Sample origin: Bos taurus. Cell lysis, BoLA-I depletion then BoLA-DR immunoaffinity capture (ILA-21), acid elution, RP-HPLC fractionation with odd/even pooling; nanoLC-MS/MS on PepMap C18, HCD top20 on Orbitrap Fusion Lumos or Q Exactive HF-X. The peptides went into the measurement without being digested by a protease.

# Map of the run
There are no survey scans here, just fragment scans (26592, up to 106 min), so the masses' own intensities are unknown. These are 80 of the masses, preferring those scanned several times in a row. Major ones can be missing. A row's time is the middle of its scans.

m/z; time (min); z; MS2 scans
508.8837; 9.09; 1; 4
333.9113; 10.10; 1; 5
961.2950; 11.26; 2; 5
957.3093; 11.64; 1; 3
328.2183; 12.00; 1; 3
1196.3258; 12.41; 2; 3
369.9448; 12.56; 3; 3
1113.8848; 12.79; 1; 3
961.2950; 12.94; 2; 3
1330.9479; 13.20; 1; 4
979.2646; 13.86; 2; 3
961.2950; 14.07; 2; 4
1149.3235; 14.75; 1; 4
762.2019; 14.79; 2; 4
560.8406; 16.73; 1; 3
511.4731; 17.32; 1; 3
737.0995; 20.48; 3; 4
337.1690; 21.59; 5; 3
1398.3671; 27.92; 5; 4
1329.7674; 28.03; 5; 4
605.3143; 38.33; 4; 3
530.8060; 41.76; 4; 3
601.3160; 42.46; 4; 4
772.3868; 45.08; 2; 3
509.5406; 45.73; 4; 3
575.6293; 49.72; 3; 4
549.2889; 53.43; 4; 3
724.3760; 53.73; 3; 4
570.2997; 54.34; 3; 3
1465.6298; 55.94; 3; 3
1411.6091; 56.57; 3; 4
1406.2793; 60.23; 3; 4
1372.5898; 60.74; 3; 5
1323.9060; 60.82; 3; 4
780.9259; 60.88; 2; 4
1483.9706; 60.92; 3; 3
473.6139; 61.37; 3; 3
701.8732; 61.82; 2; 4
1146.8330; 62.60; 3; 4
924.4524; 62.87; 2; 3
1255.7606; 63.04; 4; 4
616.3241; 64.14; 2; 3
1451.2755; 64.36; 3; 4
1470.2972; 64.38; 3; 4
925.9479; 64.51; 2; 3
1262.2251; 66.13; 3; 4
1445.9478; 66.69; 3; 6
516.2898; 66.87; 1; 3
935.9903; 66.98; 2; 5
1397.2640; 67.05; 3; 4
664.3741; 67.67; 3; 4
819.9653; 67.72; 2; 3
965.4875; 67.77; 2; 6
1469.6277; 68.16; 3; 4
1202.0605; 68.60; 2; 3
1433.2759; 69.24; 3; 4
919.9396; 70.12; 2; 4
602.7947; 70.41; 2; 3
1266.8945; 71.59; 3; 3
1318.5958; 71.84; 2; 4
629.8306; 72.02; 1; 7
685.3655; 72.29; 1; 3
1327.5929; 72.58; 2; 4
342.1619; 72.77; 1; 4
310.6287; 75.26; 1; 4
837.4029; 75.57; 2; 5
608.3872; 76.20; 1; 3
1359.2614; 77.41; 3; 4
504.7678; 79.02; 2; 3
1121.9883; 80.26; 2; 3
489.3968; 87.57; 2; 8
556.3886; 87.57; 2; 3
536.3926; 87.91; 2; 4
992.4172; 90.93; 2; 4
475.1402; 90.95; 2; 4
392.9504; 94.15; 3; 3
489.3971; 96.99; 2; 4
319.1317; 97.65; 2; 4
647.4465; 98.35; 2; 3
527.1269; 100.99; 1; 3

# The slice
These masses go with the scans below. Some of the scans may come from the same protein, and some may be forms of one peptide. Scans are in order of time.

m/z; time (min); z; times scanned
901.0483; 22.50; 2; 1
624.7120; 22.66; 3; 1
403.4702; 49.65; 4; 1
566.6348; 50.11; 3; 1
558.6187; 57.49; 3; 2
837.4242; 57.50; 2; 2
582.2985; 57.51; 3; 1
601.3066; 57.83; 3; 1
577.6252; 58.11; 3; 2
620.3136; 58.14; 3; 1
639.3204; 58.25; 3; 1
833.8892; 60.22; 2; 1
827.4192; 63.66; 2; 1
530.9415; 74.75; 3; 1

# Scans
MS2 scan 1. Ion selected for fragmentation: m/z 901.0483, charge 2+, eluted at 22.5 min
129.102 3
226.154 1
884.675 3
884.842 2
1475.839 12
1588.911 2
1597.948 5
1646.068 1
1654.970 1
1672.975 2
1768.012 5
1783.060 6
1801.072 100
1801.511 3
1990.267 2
Peptide matches:
- VLLPKKTESHHKAKGK	0.90
From: Histone H2A type 1 (P0C0S9)
Interpreted peaks: {"129.102": "y1-H2O", "1475.839": "y13", "1588.911": "y14", "1597.948": "b14", "1654.970": "b15", "1801.072": "precursor"}

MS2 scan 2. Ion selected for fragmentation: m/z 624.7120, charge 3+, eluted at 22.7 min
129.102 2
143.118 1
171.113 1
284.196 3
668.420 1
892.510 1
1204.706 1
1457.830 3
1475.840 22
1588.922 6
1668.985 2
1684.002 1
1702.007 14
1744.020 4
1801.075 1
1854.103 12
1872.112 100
Against scan 1, this peptide measures about 71.03 Da heavier. Shared peaks include scan 1's y13 and y14. Shifted by that mass: that scan's b14 to 1668.985 (b15 here).
Peptide matches:
- AVLLPKKTESHHKAKGK	0.90
From: Histone H2A type 1 (P0C0S9)
Interpreted peaks: {"129.102": "y1-H2O", "143.118": "a2", "171.113": "b2", "284.196": "b3", "668.420": "y6", "892.510": "y8", "1204.706": "b11", "1457.830": "y13-H2O", "1475.840": "y13", "1588.922": "y14", "1668.985": "b15", "1684.002": "y15-H2O", "1702.007": "y15", "1801.075": "y16", "1872.112": "precursor"}

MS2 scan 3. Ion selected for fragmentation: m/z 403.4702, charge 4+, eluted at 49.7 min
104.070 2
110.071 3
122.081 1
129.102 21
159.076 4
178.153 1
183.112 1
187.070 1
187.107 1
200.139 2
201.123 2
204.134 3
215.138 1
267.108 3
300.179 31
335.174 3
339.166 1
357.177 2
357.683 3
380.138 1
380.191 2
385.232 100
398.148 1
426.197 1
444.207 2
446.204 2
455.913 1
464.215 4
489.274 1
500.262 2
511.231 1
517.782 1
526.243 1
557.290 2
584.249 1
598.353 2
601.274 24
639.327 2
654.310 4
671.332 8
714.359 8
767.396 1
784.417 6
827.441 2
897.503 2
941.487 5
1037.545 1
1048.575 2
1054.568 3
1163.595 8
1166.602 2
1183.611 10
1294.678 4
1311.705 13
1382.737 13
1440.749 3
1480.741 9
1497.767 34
Peptide matches:
- IDAKELNILHEMKG	0.99
From: Integrin subunit alpha 4 (ITGA4, F1MEF6)
Interpreted peaks: {"110.071": "H immonium", "159.076": "internal DA-CO", "187.070": "internal DA", "187.107": "y2-NH3", "200.139": "internal AK", "201.123": "a2", "204.134": "y2", "267.108": "internal HE", "335.174": "y3", "339.166": "internal ELN-H2O", "357.177": "internal ELN", "357.683": "y6++", "380.138": "internal HEM-H2O", "380.191": "internal LHE", "398.148": "internal HEM", "444.207": "internal DAKE", "446.204": "y4-H2O", "464.215": "y4", "511.231": "internal LHEM", "526.243": "internal HEMK", "557.290": "b5", "584.249": "y5-NH3", "601.274": "y5", "714.359": "y6", "767.396": "b7-NH3", "784.417": "b7", "827.441": "y7", "897.503": "b8", "941.487": "y8", "1037.545": "y9-NH3", "1054.568": "y9", "1183.611": "y10", "1294.678": "y11-NH3", "1311.705": "y11", "1382.737": "y12", "1480.741": "y13-NH3", "1497.767": "y13"}

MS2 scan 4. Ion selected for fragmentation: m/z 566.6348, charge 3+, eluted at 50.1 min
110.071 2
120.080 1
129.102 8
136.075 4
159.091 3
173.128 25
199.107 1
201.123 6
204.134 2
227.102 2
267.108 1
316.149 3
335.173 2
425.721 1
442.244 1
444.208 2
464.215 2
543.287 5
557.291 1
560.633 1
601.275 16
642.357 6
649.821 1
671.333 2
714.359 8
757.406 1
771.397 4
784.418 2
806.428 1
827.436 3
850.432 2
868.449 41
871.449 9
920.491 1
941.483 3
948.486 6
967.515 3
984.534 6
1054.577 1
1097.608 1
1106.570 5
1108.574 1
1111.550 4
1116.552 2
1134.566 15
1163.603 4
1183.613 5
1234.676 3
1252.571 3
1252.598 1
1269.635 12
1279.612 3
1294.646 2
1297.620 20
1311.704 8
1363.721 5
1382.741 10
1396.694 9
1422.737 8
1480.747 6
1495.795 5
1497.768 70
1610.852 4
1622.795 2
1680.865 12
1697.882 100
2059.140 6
Relative to scan 3, this peptide measures about 87.03 Da heavier. Recurring here: scan 3's y6, y7, y8, y9, y10, y11, y12 and y13. Moved by the same mass: that scan's b7 to 871.449 (b8 here), b8 to 984.534 (b9 here).
Peptide matches:
- SIDAKELNILHEMKG	0.99
From: Integrin subunit alpha 4 (ITGA4, F1MEF6)
Interpreted peaks: {"110.071": "H immonium", "173.128": "a2", "201.123": "b2", "204.134": "y2", "316.149": "b3", "335.173": "y3", "444.208": "internal DAKE", "464.215": "y4", "560.633": "precursor-H2O+++", "601.275": "y5", "714.359": "y6", "757.406": "b7", "827.436": "y7", "871.449": "b8", "941.483": "y8", "967.515": "b9-NH3", "984.534": "b9", "1054.577": "y9", "1097.608": "b10", "1183.613": "y10", "1234.676": "b11", "1311.704": "y11", "1363.721": "b12", "1382.741": "y12", "1480.747": "y13-NH3", "1497.768": "y13", "1610.852": "y14", "1697.882": "precursor"}

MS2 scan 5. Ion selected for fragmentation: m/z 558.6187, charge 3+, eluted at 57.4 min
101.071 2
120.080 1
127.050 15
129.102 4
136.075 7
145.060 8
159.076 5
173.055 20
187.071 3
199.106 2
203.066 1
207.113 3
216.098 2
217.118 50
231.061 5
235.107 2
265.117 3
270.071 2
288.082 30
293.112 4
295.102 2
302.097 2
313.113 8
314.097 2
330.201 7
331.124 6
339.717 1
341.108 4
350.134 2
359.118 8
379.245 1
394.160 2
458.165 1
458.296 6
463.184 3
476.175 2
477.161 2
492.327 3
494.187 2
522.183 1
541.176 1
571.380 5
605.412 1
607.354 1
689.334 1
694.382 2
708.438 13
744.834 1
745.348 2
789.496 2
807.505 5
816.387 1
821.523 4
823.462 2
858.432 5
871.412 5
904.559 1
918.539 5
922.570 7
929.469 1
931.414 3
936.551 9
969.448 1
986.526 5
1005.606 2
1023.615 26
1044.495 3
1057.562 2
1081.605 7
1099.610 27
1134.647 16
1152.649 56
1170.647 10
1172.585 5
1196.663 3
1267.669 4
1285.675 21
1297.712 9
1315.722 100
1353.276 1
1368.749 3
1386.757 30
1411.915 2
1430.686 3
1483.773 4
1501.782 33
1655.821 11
Peptide matches:
- GDDAYETTLHIKLPT	0.99
From: Integrin subunit alpha 4 (ITGA4, F1MEF6)
Interpreted peaks: {"136.075": "Y immonium", "145.060": "a2", "159.076": "internal DA-CO", "173.055": "b2", "187.071": "internal DA", "199.106": "y2-H2O", "203.066": "internal DD-CO", "207.113": "internal AY-CO", "217.118": "y2", "231.061": "internal DD", "235.107": "internal AY", "265.117": "internal YE-CO", "270.071": "b3-H2O", "288.082": "b3", "293.112": "internal YE", "302.097": "internal DDA", "330.201": "y3", "331.124": "a4", "341.108": "b4-H2O", "350.134": "internal DAY", "359.118": "b4", "379.245": "internal HIK", "394.160": "internal YET", "458.296": "y4", "492.327": "internal LHIK", "494.187": "a5", "522.183": "b5", "571.380": "y5", "708.438": "y6", "821.523": "y7", "904.559": "y8-H2O", "922.570": "y8", "1005.606": "y9-H2O", "1023.615": "y9", "1134.647": "y10-H2O", "1152.649": "y10", "1297.712": "y11-H2O", "1315.722": "y11", "1368.749": "y12-H2O", "1386.757": "y12", "1483.773": "y13-H2O", "1501.782": "y13"}

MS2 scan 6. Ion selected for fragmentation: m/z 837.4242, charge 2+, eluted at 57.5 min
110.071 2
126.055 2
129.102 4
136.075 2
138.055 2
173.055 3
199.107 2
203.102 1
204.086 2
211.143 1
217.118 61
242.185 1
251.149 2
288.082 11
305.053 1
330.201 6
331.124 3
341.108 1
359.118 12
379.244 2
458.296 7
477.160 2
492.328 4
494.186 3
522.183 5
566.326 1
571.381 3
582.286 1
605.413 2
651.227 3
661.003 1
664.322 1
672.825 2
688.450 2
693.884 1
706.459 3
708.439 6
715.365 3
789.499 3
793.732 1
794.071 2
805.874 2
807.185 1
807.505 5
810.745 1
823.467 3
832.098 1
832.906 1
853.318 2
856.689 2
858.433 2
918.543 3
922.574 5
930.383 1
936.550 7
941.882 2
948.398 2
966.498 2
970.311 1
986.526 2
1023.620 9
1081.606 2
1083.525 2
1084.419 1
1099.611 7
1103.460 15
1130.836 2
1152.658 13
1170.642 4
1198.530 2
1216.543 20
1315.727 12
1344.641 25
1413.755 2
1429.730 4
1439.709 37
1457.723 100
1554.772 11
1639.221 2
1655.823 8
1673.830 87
Same neutral mass as scan 5, at another charge and at about the same time. Shared peaks include that scan's y3, y4, y5, y6, y8, y9, y10 and y11.
Peptide matches:
- GDDAYETTLHIKLPT	0.99
From: Integrin subunit alpha 4 (ITGA4, F1MEF6)
Interpreted peaks: {"110.071": "H immonium", "136.075": "Y immonium", "173.055": "b2", "199.107": "y2-H2O", "203.102": "internal TT", "211.143": "internal LP", "217.118": "y2", "242.185": "internal IK", "251.149": "internal LH", "288.082": "b3", "330.201": "y3", "331.124": "a4", "341.108": "b4-H2O", "359.118": "b4", "379.244": "internal HIK", "458.296": "y4", "492.328": "internal LHIK", "494.186": "a5", "522.183": "b5", "571.381": "y5", "651.227": "b6", "672.825": "b12++", "693.884": "y12++", "708.439": "y6", "853.318": "b8", "922.574": "y8", "948.398": "b9-H2O", "1023.620": "y9", "1103.460": "b10", "1152.658": "y10", "1198.530": "b11-H2O", "1216.543": "b11", "1315.727": "y11", "1344.641": "b12", "1429.730": "a13", "1439.709": "b13-H2O", "1457.723": "b13", "1554.772": "b14", "1673.830": "precursor"}

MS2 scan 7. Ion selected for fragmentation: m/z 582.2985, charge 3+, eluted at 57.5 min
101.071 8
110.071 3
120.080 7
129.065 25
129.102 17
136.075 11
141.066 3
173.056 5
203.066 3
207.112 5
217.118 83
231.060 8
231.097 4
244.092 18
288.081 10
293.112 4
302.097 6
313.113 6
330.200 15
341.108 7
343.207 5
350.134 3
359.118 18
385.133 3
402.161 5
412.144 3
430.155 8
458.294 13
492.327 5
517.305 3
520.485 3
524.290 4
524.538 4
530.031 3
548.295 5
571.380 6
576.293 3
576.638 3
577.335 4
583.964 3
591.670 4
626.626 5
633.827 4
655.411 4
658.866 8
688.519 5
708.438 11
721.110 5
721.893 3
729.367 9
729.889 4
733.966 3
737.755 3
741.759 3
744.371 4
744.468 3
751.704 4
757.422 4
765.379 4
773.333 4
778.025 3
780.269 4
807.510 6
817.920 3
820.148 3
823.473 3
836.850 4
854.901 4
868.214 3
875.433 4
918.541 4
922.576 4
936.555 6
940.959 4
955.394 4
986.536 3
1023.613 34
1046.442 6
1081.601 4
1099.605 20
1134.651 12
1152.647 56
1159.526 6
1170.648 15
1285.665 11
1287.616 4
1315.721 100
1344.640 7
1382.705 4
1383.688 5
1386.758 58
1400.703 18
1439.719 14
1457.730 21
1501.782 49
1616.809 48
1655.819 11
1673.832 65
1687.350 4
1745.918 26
Compared with scan 5, the neutral mass is about 71.04 Da heavier. Shared peaks include scan 5's y4, y5, y6, y8, y9, y11, y12 and y13. Shifted by that mass: that scan's b2 to 244.092 (b3 here), b3 to 359.118 (b4 here), b4 to 430.155 (b5 here).
Peptide matches:
- AGDDAYETTLHIKLPT	0.99
From: Integrin subunit alpha 4 (ITGA4, F1MEF6)
Interpreted peaks: {"101.071": "a2", "110.071": "H immonium", "129.065": "b2", "136.075": "Y immonium", "173.056": "internal GD", "203.066": "internal DD-CO", "217.118": "y2", "231.060": "internal DD", "231.097": "internal ET", "244.092": "b3", "288.081": "internal GDD", "293.112": "internal YE", "302.097": "internal DDA", "330.200": "y3", "341.108": "b4-H2O", "350.134": "internal DAY", "359.118": "b4", "402.161": "a5", "412.144": "b5-H2O", "430.155": "b5", "458.294": "y4", "492.327": "internal LHIK", "571.380": "y5", "576.293": "precursor-H2O+++", "708.438": "y6", "922.576": "y8", "1023.613": "y9", "1134.651": "y10-H2O", "1315.721": "y11", "1386.758": "y12", "1501.782": "y13", "1616.809": "y14", "1655.819": "y15-H2O", "1673.832": "y15"}

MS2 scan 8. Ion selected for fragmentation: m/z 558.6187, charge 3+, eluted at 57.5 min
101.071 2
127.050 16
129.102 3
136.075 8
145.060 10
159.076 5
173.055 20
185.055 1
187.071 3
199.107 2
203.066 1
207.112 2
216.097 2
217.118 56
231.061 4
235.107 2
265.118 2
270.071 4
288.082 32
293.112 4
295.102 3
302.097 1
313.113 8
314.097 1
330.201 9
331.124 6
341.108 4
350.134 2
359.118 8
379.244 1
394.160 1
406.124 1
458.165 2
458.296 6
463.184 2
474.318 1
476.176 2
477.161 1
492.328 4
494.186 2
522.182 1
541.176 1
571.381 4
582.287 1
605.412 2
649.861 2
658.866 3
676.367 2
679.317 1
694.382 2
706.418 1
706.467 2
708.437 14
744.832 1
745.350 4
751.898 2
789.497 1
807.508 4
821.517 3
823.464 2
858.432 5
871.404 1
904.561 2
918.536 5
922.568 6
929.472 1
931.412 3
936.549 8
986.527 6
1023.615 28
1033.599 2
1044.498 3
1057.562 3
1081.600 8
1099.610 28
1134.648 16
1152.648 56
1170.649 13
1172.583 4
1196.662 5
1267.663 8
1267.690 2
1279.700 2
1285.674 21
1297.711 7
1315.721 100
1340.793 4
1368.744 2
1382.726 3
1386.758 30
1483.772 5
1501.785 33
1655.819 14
The same precursor as scan 5 and at about the same time. Shared peaks include scan 5's y6, y7, y8, y9, y10, y11, y12 and y13.
Peptide matches:
- GDDAYETTLHIKLPT	0.99
From: Integrin subunit alpha 4 (ITGA4, F1MEF6)
Interpreted peaks: {"136.075": "Y immonium", "145.060": "a2", "159.076": "internal DA-CO", "173.055": "b2", "187.071": "internal DA", "199.107": "y2-H2O", "203.066": "internal DD-CO", "207.112": "internal AY-CO", "217.118": "y2", "231.061": "internal DD", "235.107": "internal AY", "265.118": "internal YE-CO", "270.071": "b3-H2O", "288.082": "b3", "293.112": "internal YE", "302.097": "internal DDA", "330.201": "y3", "331.124": "a4", "341.108": "b4-H2O", "350.134": "internal DAY", "359.118": "b4", "379.244": "internal HIK", "394.160": "internal YET", "458.296": "y4", "492.328": "internal LHIK", "494.186": "a5", "522.182": "b5", "571.381": "y5", "708.437": "y6", "821.517": "y7", "904.561": "y8-H2O", "922.568": "y8", "1023.615": "y9", "1134.648": "y10-H2O", "1152.648": "y10", "1297.711": "y11-H2O", "1315.721": "y11", "1368.744": "y12-H2O", "1386.758": "y12", "1483.772": "y13-H2O", "1501.785": "y13"}

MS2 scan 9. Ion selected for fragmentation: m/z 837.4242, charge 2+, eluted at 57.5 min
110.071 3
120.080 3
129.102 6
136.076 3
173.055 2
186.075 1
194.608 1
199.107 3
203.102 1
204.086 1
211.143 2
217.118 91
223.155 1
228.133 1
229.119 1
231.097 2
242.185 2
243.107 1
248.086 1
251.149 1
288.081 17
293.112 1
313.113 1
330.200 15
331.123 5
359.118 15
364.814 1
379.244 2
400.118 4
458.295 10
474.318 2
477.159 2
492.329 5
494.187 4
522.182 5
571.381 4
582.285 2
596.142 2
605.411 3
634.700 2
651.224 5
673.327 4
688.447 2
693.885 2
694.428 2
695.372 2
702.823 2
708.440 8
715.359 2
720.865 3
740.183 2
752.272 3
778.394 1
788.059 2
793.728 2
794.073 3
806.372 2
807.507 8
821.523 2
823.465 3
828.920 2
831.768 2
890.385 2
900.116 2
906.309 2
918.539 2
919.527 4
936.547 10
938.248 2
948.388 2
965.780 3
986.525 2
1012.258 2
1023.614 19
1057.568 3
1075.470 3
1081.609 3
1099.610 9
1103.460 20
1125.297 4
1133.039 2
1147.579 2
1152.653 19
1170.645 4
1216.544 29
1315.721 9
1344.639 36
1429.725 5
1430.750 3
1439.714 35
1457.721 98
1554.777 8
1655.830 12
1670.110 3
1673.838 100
Same precursor as scan 6 and at about the same time. Shared peaks include that scan's y3, y4, y5, y6, y9, y10, y11 and y12++.
Peptide matches:
- GDDAYETTLHIKLPT	0.99
From: Integrin subunit alpha 4 (ITGA4, F1MEF6)
Interpreted peaks: {"110.071": "H immonium", "136.076": "Y immonium", "173.055": "b2", "199.107": "y2-H2O", "203.102": "internal TT", "211.143": "internal LP", "217.118": "y2", "223.155": "internal LH-CO", "231.097": "internal ET", "242.185": "internal IK", "251.149": "internal LH", "288.081": "b3", "293.112": "internal YE", "330.200": "y3", "331.123": "a4", "359.118": "b4", "379.244": "internal HIK", "458.295": "y4", "492.329": "internal LHIK", "494.187": "a5", "522.182": "b5", "571.381": "y5", "651.224": "b6", "693.885": "y12++", "708.440": "y6", "752.272": "b7", "821.523": "y7", "948.388": "b9-H2O", "1023.614": "y9", "1075.470": "a10", "1103.460": "b10", "1152.653": "y10", "1216.544": "b11", "1315.721": "y11", "1344.639": "b12", "1429.725": "a13", "1439.714": "b13-H2O", "1457.721": "b13", "1554.777": "b14", "1673.838": "precursor"}

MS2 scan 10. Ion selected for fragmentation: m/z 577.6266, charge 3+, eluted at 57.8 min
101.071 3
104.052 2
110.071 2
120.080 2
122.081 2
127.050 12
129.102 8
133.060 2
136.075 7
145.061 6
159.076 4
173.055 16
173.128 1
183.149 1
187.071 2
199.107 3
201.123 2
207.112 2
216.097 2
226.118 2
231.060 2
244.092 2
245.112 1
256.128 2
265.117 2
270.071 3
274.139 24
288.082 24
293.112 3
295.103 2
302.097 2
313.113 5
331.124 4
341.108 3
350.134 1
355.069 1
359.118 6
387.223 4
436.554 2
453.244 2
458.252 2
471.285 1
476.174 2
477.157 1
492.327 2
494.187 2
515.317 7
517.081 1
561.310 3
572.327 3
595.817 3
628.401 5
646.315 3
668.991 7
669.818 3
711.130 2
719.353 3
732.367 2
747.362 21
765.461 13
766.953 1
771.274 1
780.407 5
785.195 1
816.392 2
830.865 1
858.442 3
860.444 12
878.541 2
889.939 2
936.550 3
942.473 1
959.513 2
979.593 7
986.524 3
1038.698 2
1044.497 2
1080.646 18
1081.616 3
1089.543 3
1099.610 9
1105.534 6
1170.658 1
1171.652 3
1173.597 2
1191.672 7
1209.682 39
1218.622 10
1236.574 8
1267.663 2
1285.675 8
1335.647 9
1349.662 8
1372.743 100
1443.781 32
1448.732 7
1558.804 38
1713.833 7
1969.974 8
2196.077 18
Relative to scan 5, this peptide measures about 57.02 Da heavier. The peaks in common include scan 5's b2, b3 and b4. Moved by the same mass: that scan's y2 to 274.139 (y3 here), y3 to 387.223 (y4 here), y4 to 515.317 (y5 here), y5 to 628.401 (y6 here), y6 to 765.461 (y7 here).
Peptide matches:
- GDDAYETTLHIKLPTG	0.99
From: Integrin subunit alpha 4 (ITGA4, F1MEF6)
Interpreted peaks: {"110.071": "H immonium", "136.075": "Y immonium", "145.061": "a2", "159.076": "y2-H2O", "173.055": "b2", "187.071": "internal DA", "199.107": "internal PT", "231.060": "internal DD", "256.128": "y3-H2O", "265.117": "internal YE-CO", "270.071": "b3-H2O", "274.139": "y3", "288.082": "b3", "293.112": "internal YE", "302.097": "internal DDA", "331.124": "a4", "341.108": "b4-H2O", "350.134": "internal DAY", "359.118": "b4", "387.223": "y4", "453.244": "internal TTLH", "492.327": "internal LHIK", "515.317": "y5", "628.401": "y6", "765.461": "y7", "878.541": "y8", "979.593": "y9", "1080.646": "y10", "1191.672": "y11-H2O", "1209.682": "y11", "1372.743": "y12", "1443.781": "y13", "1558.804": "y14"}
Further peaks fit a co-eluting peptide: LPQSYLIHEHMVITDRIEN, charge 4, m/z 577.80; its peaks: y1 133.060, y5 646.315, y6 747.362, y7 860.444, y8 959.513, b10 1218.622, b11 1349.662, b12 1448.732, y16 1969.974

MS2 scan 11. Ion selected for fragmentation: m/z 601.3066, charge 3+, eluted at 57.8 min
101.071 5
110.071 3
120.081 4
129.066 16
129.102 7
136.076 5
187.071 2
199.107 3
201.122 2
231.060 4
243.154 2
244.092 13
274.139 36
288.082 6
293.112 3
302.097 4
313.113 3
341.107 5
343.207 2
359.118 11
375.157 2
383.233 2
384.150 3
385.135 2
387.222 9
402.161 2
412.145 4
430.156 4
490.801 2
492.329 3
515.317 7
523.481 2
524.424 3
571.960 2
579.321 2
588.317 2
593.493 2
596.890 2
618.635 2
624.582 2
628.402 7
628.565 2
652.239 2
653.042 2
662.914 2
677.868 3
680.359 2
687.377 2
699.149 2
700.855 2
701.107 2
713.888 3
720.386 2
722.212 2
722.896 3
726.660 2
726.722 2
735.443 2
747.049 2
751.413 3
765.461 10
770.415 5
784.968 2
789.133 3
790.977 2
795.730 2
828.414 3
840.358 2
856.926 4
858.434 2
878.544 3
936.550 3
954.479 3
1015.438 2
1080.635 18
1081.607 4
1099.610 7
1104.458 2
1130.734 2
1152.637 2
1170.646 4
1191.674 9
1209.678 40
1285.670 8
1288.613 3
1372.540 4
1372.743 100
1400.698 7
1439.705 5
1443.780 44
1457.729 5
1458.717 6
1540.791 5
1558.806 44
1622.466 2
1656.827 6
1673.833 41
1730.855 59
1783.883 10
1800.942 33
Compared with scan 7, this peptide measures about 57.02 Da heavier. Shared peaks include scan 7's b2, b3, b4 and b5. Shifted by that mass: scan 7's y2 to 274.139 (y3 here), y3 to 387.222 (y4 here), y4 to 515.317 (y5 here), y5 to 628.402 (y6 here), y6 to 765.461 (y7 here).
Peptide matches:
- AGDDAYETTLHIKLPTG	0.99
From: Integrin subunit alpha 4 (ITGA4, F1MEF6)
Interpreted peaks: {"101.071": "a2", "110.071": "H immonium", "129.066": "b2", "136.076": "Y immonium", "187.071": "internal DA", "199.107": "internal PT", "231.060": "internal DD", "244.092": "b3", "274.139": "y3", "288.082": "internal GDD", "293.112": "internal YE", "302.097": "internal DDA", "341.107": "b4-H2O", "359.118": "b4", "383.233": "y7++", "387.222": "y4", "402.161": "a5", "412.145": "b5-H2O", "430.156": "b5", "492.329": "internal LHIK", "515.317": "y5", "628.402": "y6", "677.868": "y12-H2O++", "765.461": "y7", "828.414": "y15-H2O++", "856.926": "y16-H2O++", "878.544": "y8", "1080.635": "y10", "1191.674": "y11-H2O", "1209.678": "y11", "1372.743": "y12", "1443.780": "y13", "1540.791": "y14-H2O", "1558.806": "y14", "1673.833": "y15", "1730.855": "y16"}

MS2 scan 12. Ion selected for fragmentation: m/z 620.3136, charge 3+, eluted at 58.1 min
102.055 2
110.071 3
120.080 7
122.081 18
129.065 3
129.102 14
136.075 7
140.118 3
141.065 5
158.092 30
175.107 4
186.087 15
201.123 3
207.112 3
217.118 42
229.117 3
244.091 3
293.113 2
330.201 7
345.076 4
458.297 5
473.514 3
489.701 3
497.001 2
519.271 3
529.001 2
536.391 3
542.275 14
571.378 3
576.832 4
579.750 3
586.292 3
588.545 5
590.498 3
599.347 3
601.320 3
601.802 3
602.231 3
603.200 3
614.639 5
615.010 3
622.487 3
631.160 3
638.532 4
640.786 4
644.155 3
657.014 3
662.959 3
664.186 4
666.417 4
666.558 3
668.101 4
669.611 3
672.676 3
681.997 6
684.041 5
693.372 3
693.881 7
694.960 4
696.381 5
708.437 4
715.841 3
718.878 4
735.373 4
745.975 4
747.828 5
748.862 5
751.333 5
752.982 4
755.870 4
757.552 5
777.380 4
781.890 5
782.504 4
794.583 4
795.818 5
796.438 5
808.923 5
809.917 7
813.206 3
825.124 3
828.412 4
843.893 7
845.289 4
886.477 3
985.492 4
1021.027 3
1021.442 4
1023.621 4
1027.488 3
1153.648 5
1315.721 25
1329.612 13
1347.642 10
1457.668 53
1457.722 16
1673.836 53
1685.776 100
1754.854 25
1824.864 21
Relative to scan 7, this peptide measures about 114.05 Da heavier. Shared peaks include scan 7's y2, y3, y4, y5, y6, y9, y11 and y15.
Peptide matches:
- NAGDDAYETTLHIKLPT	0.99
From: Integrin subunit alpha 4 (ITGA4, F1MEF6)
Interpreted peaks: {"102.055": "y1-H2O", "110.071": "H immonium", "136.075": "Y immonium", "158.092": "a2", "186.087": "b2", "217.118": "y2", "244.091": "internal AGD", "330.201": "y3", "458.297": "y4", "571.378": "y5", "576.832": "y10++", "614.639": "precursor-NH3+++", "693.881": "y12++", "708.437": "y6", "828.412": "y15-H2O++", "1023.621": "y9", "1315.721": "y11", "1673.836": "y15"}

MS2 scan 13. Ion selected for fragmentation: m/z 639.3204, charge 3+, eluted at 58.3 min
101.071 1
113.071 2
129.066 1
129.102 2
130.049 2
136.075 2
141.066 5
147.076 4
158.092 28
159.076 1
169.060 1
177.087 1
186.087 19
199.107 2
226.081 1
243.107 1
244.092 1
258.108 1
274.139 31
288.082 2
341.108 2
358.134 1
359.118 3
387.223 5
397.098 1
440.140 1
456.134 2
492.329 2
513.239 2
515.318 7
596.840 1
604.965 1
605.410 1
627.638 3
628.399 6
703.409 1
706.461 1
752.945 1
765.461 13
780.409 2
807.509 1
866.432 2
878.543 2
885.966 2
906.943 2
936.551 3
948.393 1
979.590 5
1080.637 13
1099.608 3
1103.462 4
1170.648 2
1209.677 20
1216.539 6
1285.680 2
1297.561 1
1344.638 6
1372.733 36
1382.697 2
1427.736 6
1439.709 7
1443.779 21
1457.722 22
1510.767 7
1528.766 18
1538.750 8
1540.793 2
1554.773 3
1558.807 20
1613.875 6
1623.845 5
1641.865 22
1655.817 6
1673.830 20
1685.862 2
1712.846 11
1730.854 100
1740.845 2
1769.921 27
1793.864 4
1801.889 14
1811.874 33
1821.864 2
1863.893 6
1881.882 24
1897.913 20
Compared with scan 12, this peptide measures about 57.02 Da heavier. The peaks in common include scan 12's b2. Moved by the same mass: that scan's y2 to 274.139 (y3 here), y3 to 387.223 (y4 here), y4 to 515.318 (y5 here), y5 to 628.399 (y6 here), y6 to 765.461 (y7 here).
Peptide matches:
- NAGDDAYETTLHIKLPTG	0.99
From: Integrin subunit alpha 4 (ITGA4, F1MEF6)
Interpreted peaks: {"101.071": "internal AG-CO", "129.066": "internal AG", "136.075": "Y immonium", "158.092": "a2", "159.076": "y2-H2O", "169.060": "b2-NH3", "177.087": "y2", "186.087": "b2", "199.107": "internal PT", "226.081": "b3-NH3", "243.107": "b3", "244.092": "internal AGD", "274.139": "y3", "288.082": "internal GDD", "341.108": "b4-NH3", "358.134": "b4", "359.118": "internal AGDD", "387.223": "y4", "456.134": "b5-NH3", "492.329": "internal LHIK", "515.318": "y5", "628.399": "y6", "765.461": "y7", "878.543": "y8", "979.590": "y9", "1080.637": "y10", "1209.677": "y11", "1372.733": "y12", "1443.779": "y13", "1540.793": "y14-H2O", "1558.807": "y14", "1655.817": "y15-H2O", "1673.830": "y15", "1712.846": "y16-H2O", "1730.854": "y16", "1801.889": "y17"}

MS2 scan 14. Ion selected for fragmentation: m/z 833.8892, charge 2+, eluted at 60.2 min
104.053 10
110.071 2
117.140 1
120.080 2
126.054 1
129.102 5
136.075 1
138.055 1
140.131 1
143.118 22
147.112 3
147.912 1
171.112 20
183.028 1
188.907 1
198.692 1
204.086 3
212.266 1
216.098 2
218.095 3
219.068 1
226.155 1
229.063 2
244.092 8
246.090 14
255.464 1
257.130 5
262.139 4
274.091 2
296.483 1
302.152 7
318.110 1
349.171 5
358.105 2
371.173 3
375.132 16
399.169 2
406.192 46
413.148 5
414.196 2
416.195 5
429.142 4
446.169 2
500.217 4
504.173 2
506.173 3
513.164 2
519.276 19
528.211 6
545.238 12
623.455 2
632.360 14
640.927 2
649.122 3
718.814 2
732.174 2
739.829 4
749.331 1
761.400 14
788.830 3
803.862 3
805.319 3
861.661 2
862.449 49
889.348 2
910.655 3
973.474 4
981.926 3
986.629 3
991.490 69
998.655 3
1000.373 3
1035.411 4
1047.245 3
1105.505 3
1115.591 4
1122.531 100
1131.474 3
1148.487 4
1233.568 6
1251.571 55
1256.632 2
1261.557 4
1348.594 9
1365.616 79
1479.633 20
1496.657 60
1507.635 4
Peptide matches:
- AVMNEMETELIGSDK	0.99
From: Integrin subunit alpha 4 (ITGA4, F1MEF6)
Interpreted peaks: {"104.053": "M immonium", "129.102": "y1-H2O", "143.118": "a2", "147.112": "y1", "171.112": "b2", "216.098": "internal NE-CO", "218.095": "internal MN-CO", "244.092": "internal NE", "246.090": "internal MN", "262.139": "y2", "302.152": "b3", "349.171": "y3", "375.132": "internal MNE", "399.169": "b4-NH3", "406.192": "y4", "416.195": "b4", "504.173": "internal NEME", "506.173": "internal MNEM", "519.276": "y5", "528.211": "b5-NH3", "545.238": "b5", "632.360": "y6", "739.829": "y13-H2O++", "761.400": "y7", "805.319": "b7", "862.449": "y8", "889.348": "b8-NH3", "973.474": "y9-H2O", "991.490": "y9", "1035.411": "b9", "1105.505": "y10-NH3", "1122.531": "y10", "1131.474": "b10-NH3", "1148.487": "b10", "1233.568": "y11-H2O", "1251.571": "y11", "1348.594": "y12-NH3", "1365.616": "y12", "1479.633": "y13-NH3", "1496.657": "y13"}

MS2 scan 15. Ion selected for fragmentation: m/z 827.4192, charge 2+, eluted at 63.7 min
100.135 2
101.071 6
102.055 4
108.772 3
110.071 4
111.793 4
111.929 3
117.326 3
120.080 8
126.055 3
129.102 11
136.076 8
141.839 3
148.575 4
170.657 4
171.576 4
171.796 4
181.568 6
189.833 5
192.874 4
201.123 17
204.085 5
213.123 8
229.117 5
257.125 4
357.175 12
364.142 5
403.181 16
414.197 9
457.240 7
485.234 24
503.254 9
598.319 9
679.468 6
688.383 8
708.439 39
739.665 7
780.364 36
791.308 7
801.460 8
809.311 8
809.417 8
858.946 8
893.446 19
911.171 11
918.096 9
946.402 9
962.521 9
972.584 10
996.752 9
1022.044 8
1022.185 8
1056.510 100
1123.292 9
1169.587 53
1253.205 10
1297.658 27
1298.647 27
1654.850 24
Peptide matches:
- DLQGAIYIYNGRVDG	0.99
From: Integrin subunit alpha 4 (ITGA4, F1MEF6)
Interpreted peaks: {"101.071": "Q immonium", "136.076": "Y immonium", "201.123": "a2", "229.117": "b2", "257.125": "internal QGA", "357.175": "b3", "414.197": "b4", "457.240": "a5", "485.234": "b5", "503.254": "y5", "598.319": "b6", "780.364": "y7", "893.446": "y8", "1056.510": "y9", "1169.587": "y10", "1297.658": "y12"}

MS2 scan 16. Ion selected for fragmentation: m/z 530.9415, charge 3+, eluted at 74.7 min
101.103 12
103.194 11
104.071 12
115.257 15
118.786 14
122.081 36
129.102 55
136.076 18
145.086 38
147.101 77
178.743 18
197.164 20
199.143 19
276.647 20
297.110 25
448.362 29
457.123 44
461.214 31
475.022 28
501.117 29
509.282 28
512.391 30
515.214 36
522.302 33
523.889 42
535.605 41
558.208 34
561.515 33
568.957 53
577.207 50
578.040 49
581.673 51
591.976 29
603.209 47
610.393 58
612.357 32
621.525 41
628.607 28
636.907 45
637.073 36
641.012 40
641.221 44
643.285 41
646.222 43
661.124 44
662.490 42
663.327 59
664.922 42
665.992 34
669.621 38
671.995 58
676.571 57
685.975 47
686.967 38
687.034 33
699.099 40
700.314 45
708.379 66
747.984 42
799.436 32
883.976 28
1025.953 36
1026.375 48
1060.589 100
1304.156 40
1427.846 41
Peptide matches: no confident match

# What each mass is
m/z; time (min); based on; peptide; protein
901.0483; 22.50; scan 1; VLLPKKTESHHKAKGK; Histone H2A type 1 (P0C0S9)
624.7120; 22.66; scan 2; AVLLPKKTESHHKAKGK; Histone H2A type 1 (P0C0S9)
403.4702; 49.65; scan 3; IDAKELNILHEMKG; ITGA4
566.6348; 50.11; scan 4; SIDAKELNILHEMKG; ITGA4
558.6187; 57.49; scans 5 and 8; GDDAYETTLHIKLPT; ITGA4
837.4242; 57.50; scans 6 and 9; GDDAYETTLHIKLPT; ITGA4
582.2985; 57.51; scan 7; AGDDAYETTLHIKLPT; ITGA4
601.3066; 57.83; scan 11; AGDDAYETTLHIKLPTG; ITGA4
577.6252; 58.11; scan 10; GDDAYETTLHIKLPTG; ITGA4
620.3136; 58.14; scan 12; NAGDDAYETTLHIKLPT; ITGA4
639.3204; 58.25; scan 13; NAGDDAYETTLHIKLPTG; ITGA4
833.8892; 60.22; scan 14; AVMNEMETELIGSDK; ITGA4
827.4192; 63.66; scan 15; DLQGAIYIYNGRVDG; ITGA4
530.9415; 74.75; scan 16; unassigned; -

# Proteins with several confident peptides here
- Scans 1 and 2: 2 peptides of Histone H2A type 1 (P0C0S9). These scans cover residues 114-130 of its 130 residues.
- Scans 3, 4, 5, 6, 7, 8, 9, 10, 11, 12, 13, 14 and 15: 10 peptides of Integrin subunit alpha 4 (ITGA4, F1MEF6). These scans cover residues 285-299, 349-363, 395-409 and 665-682 of its 1033 residues.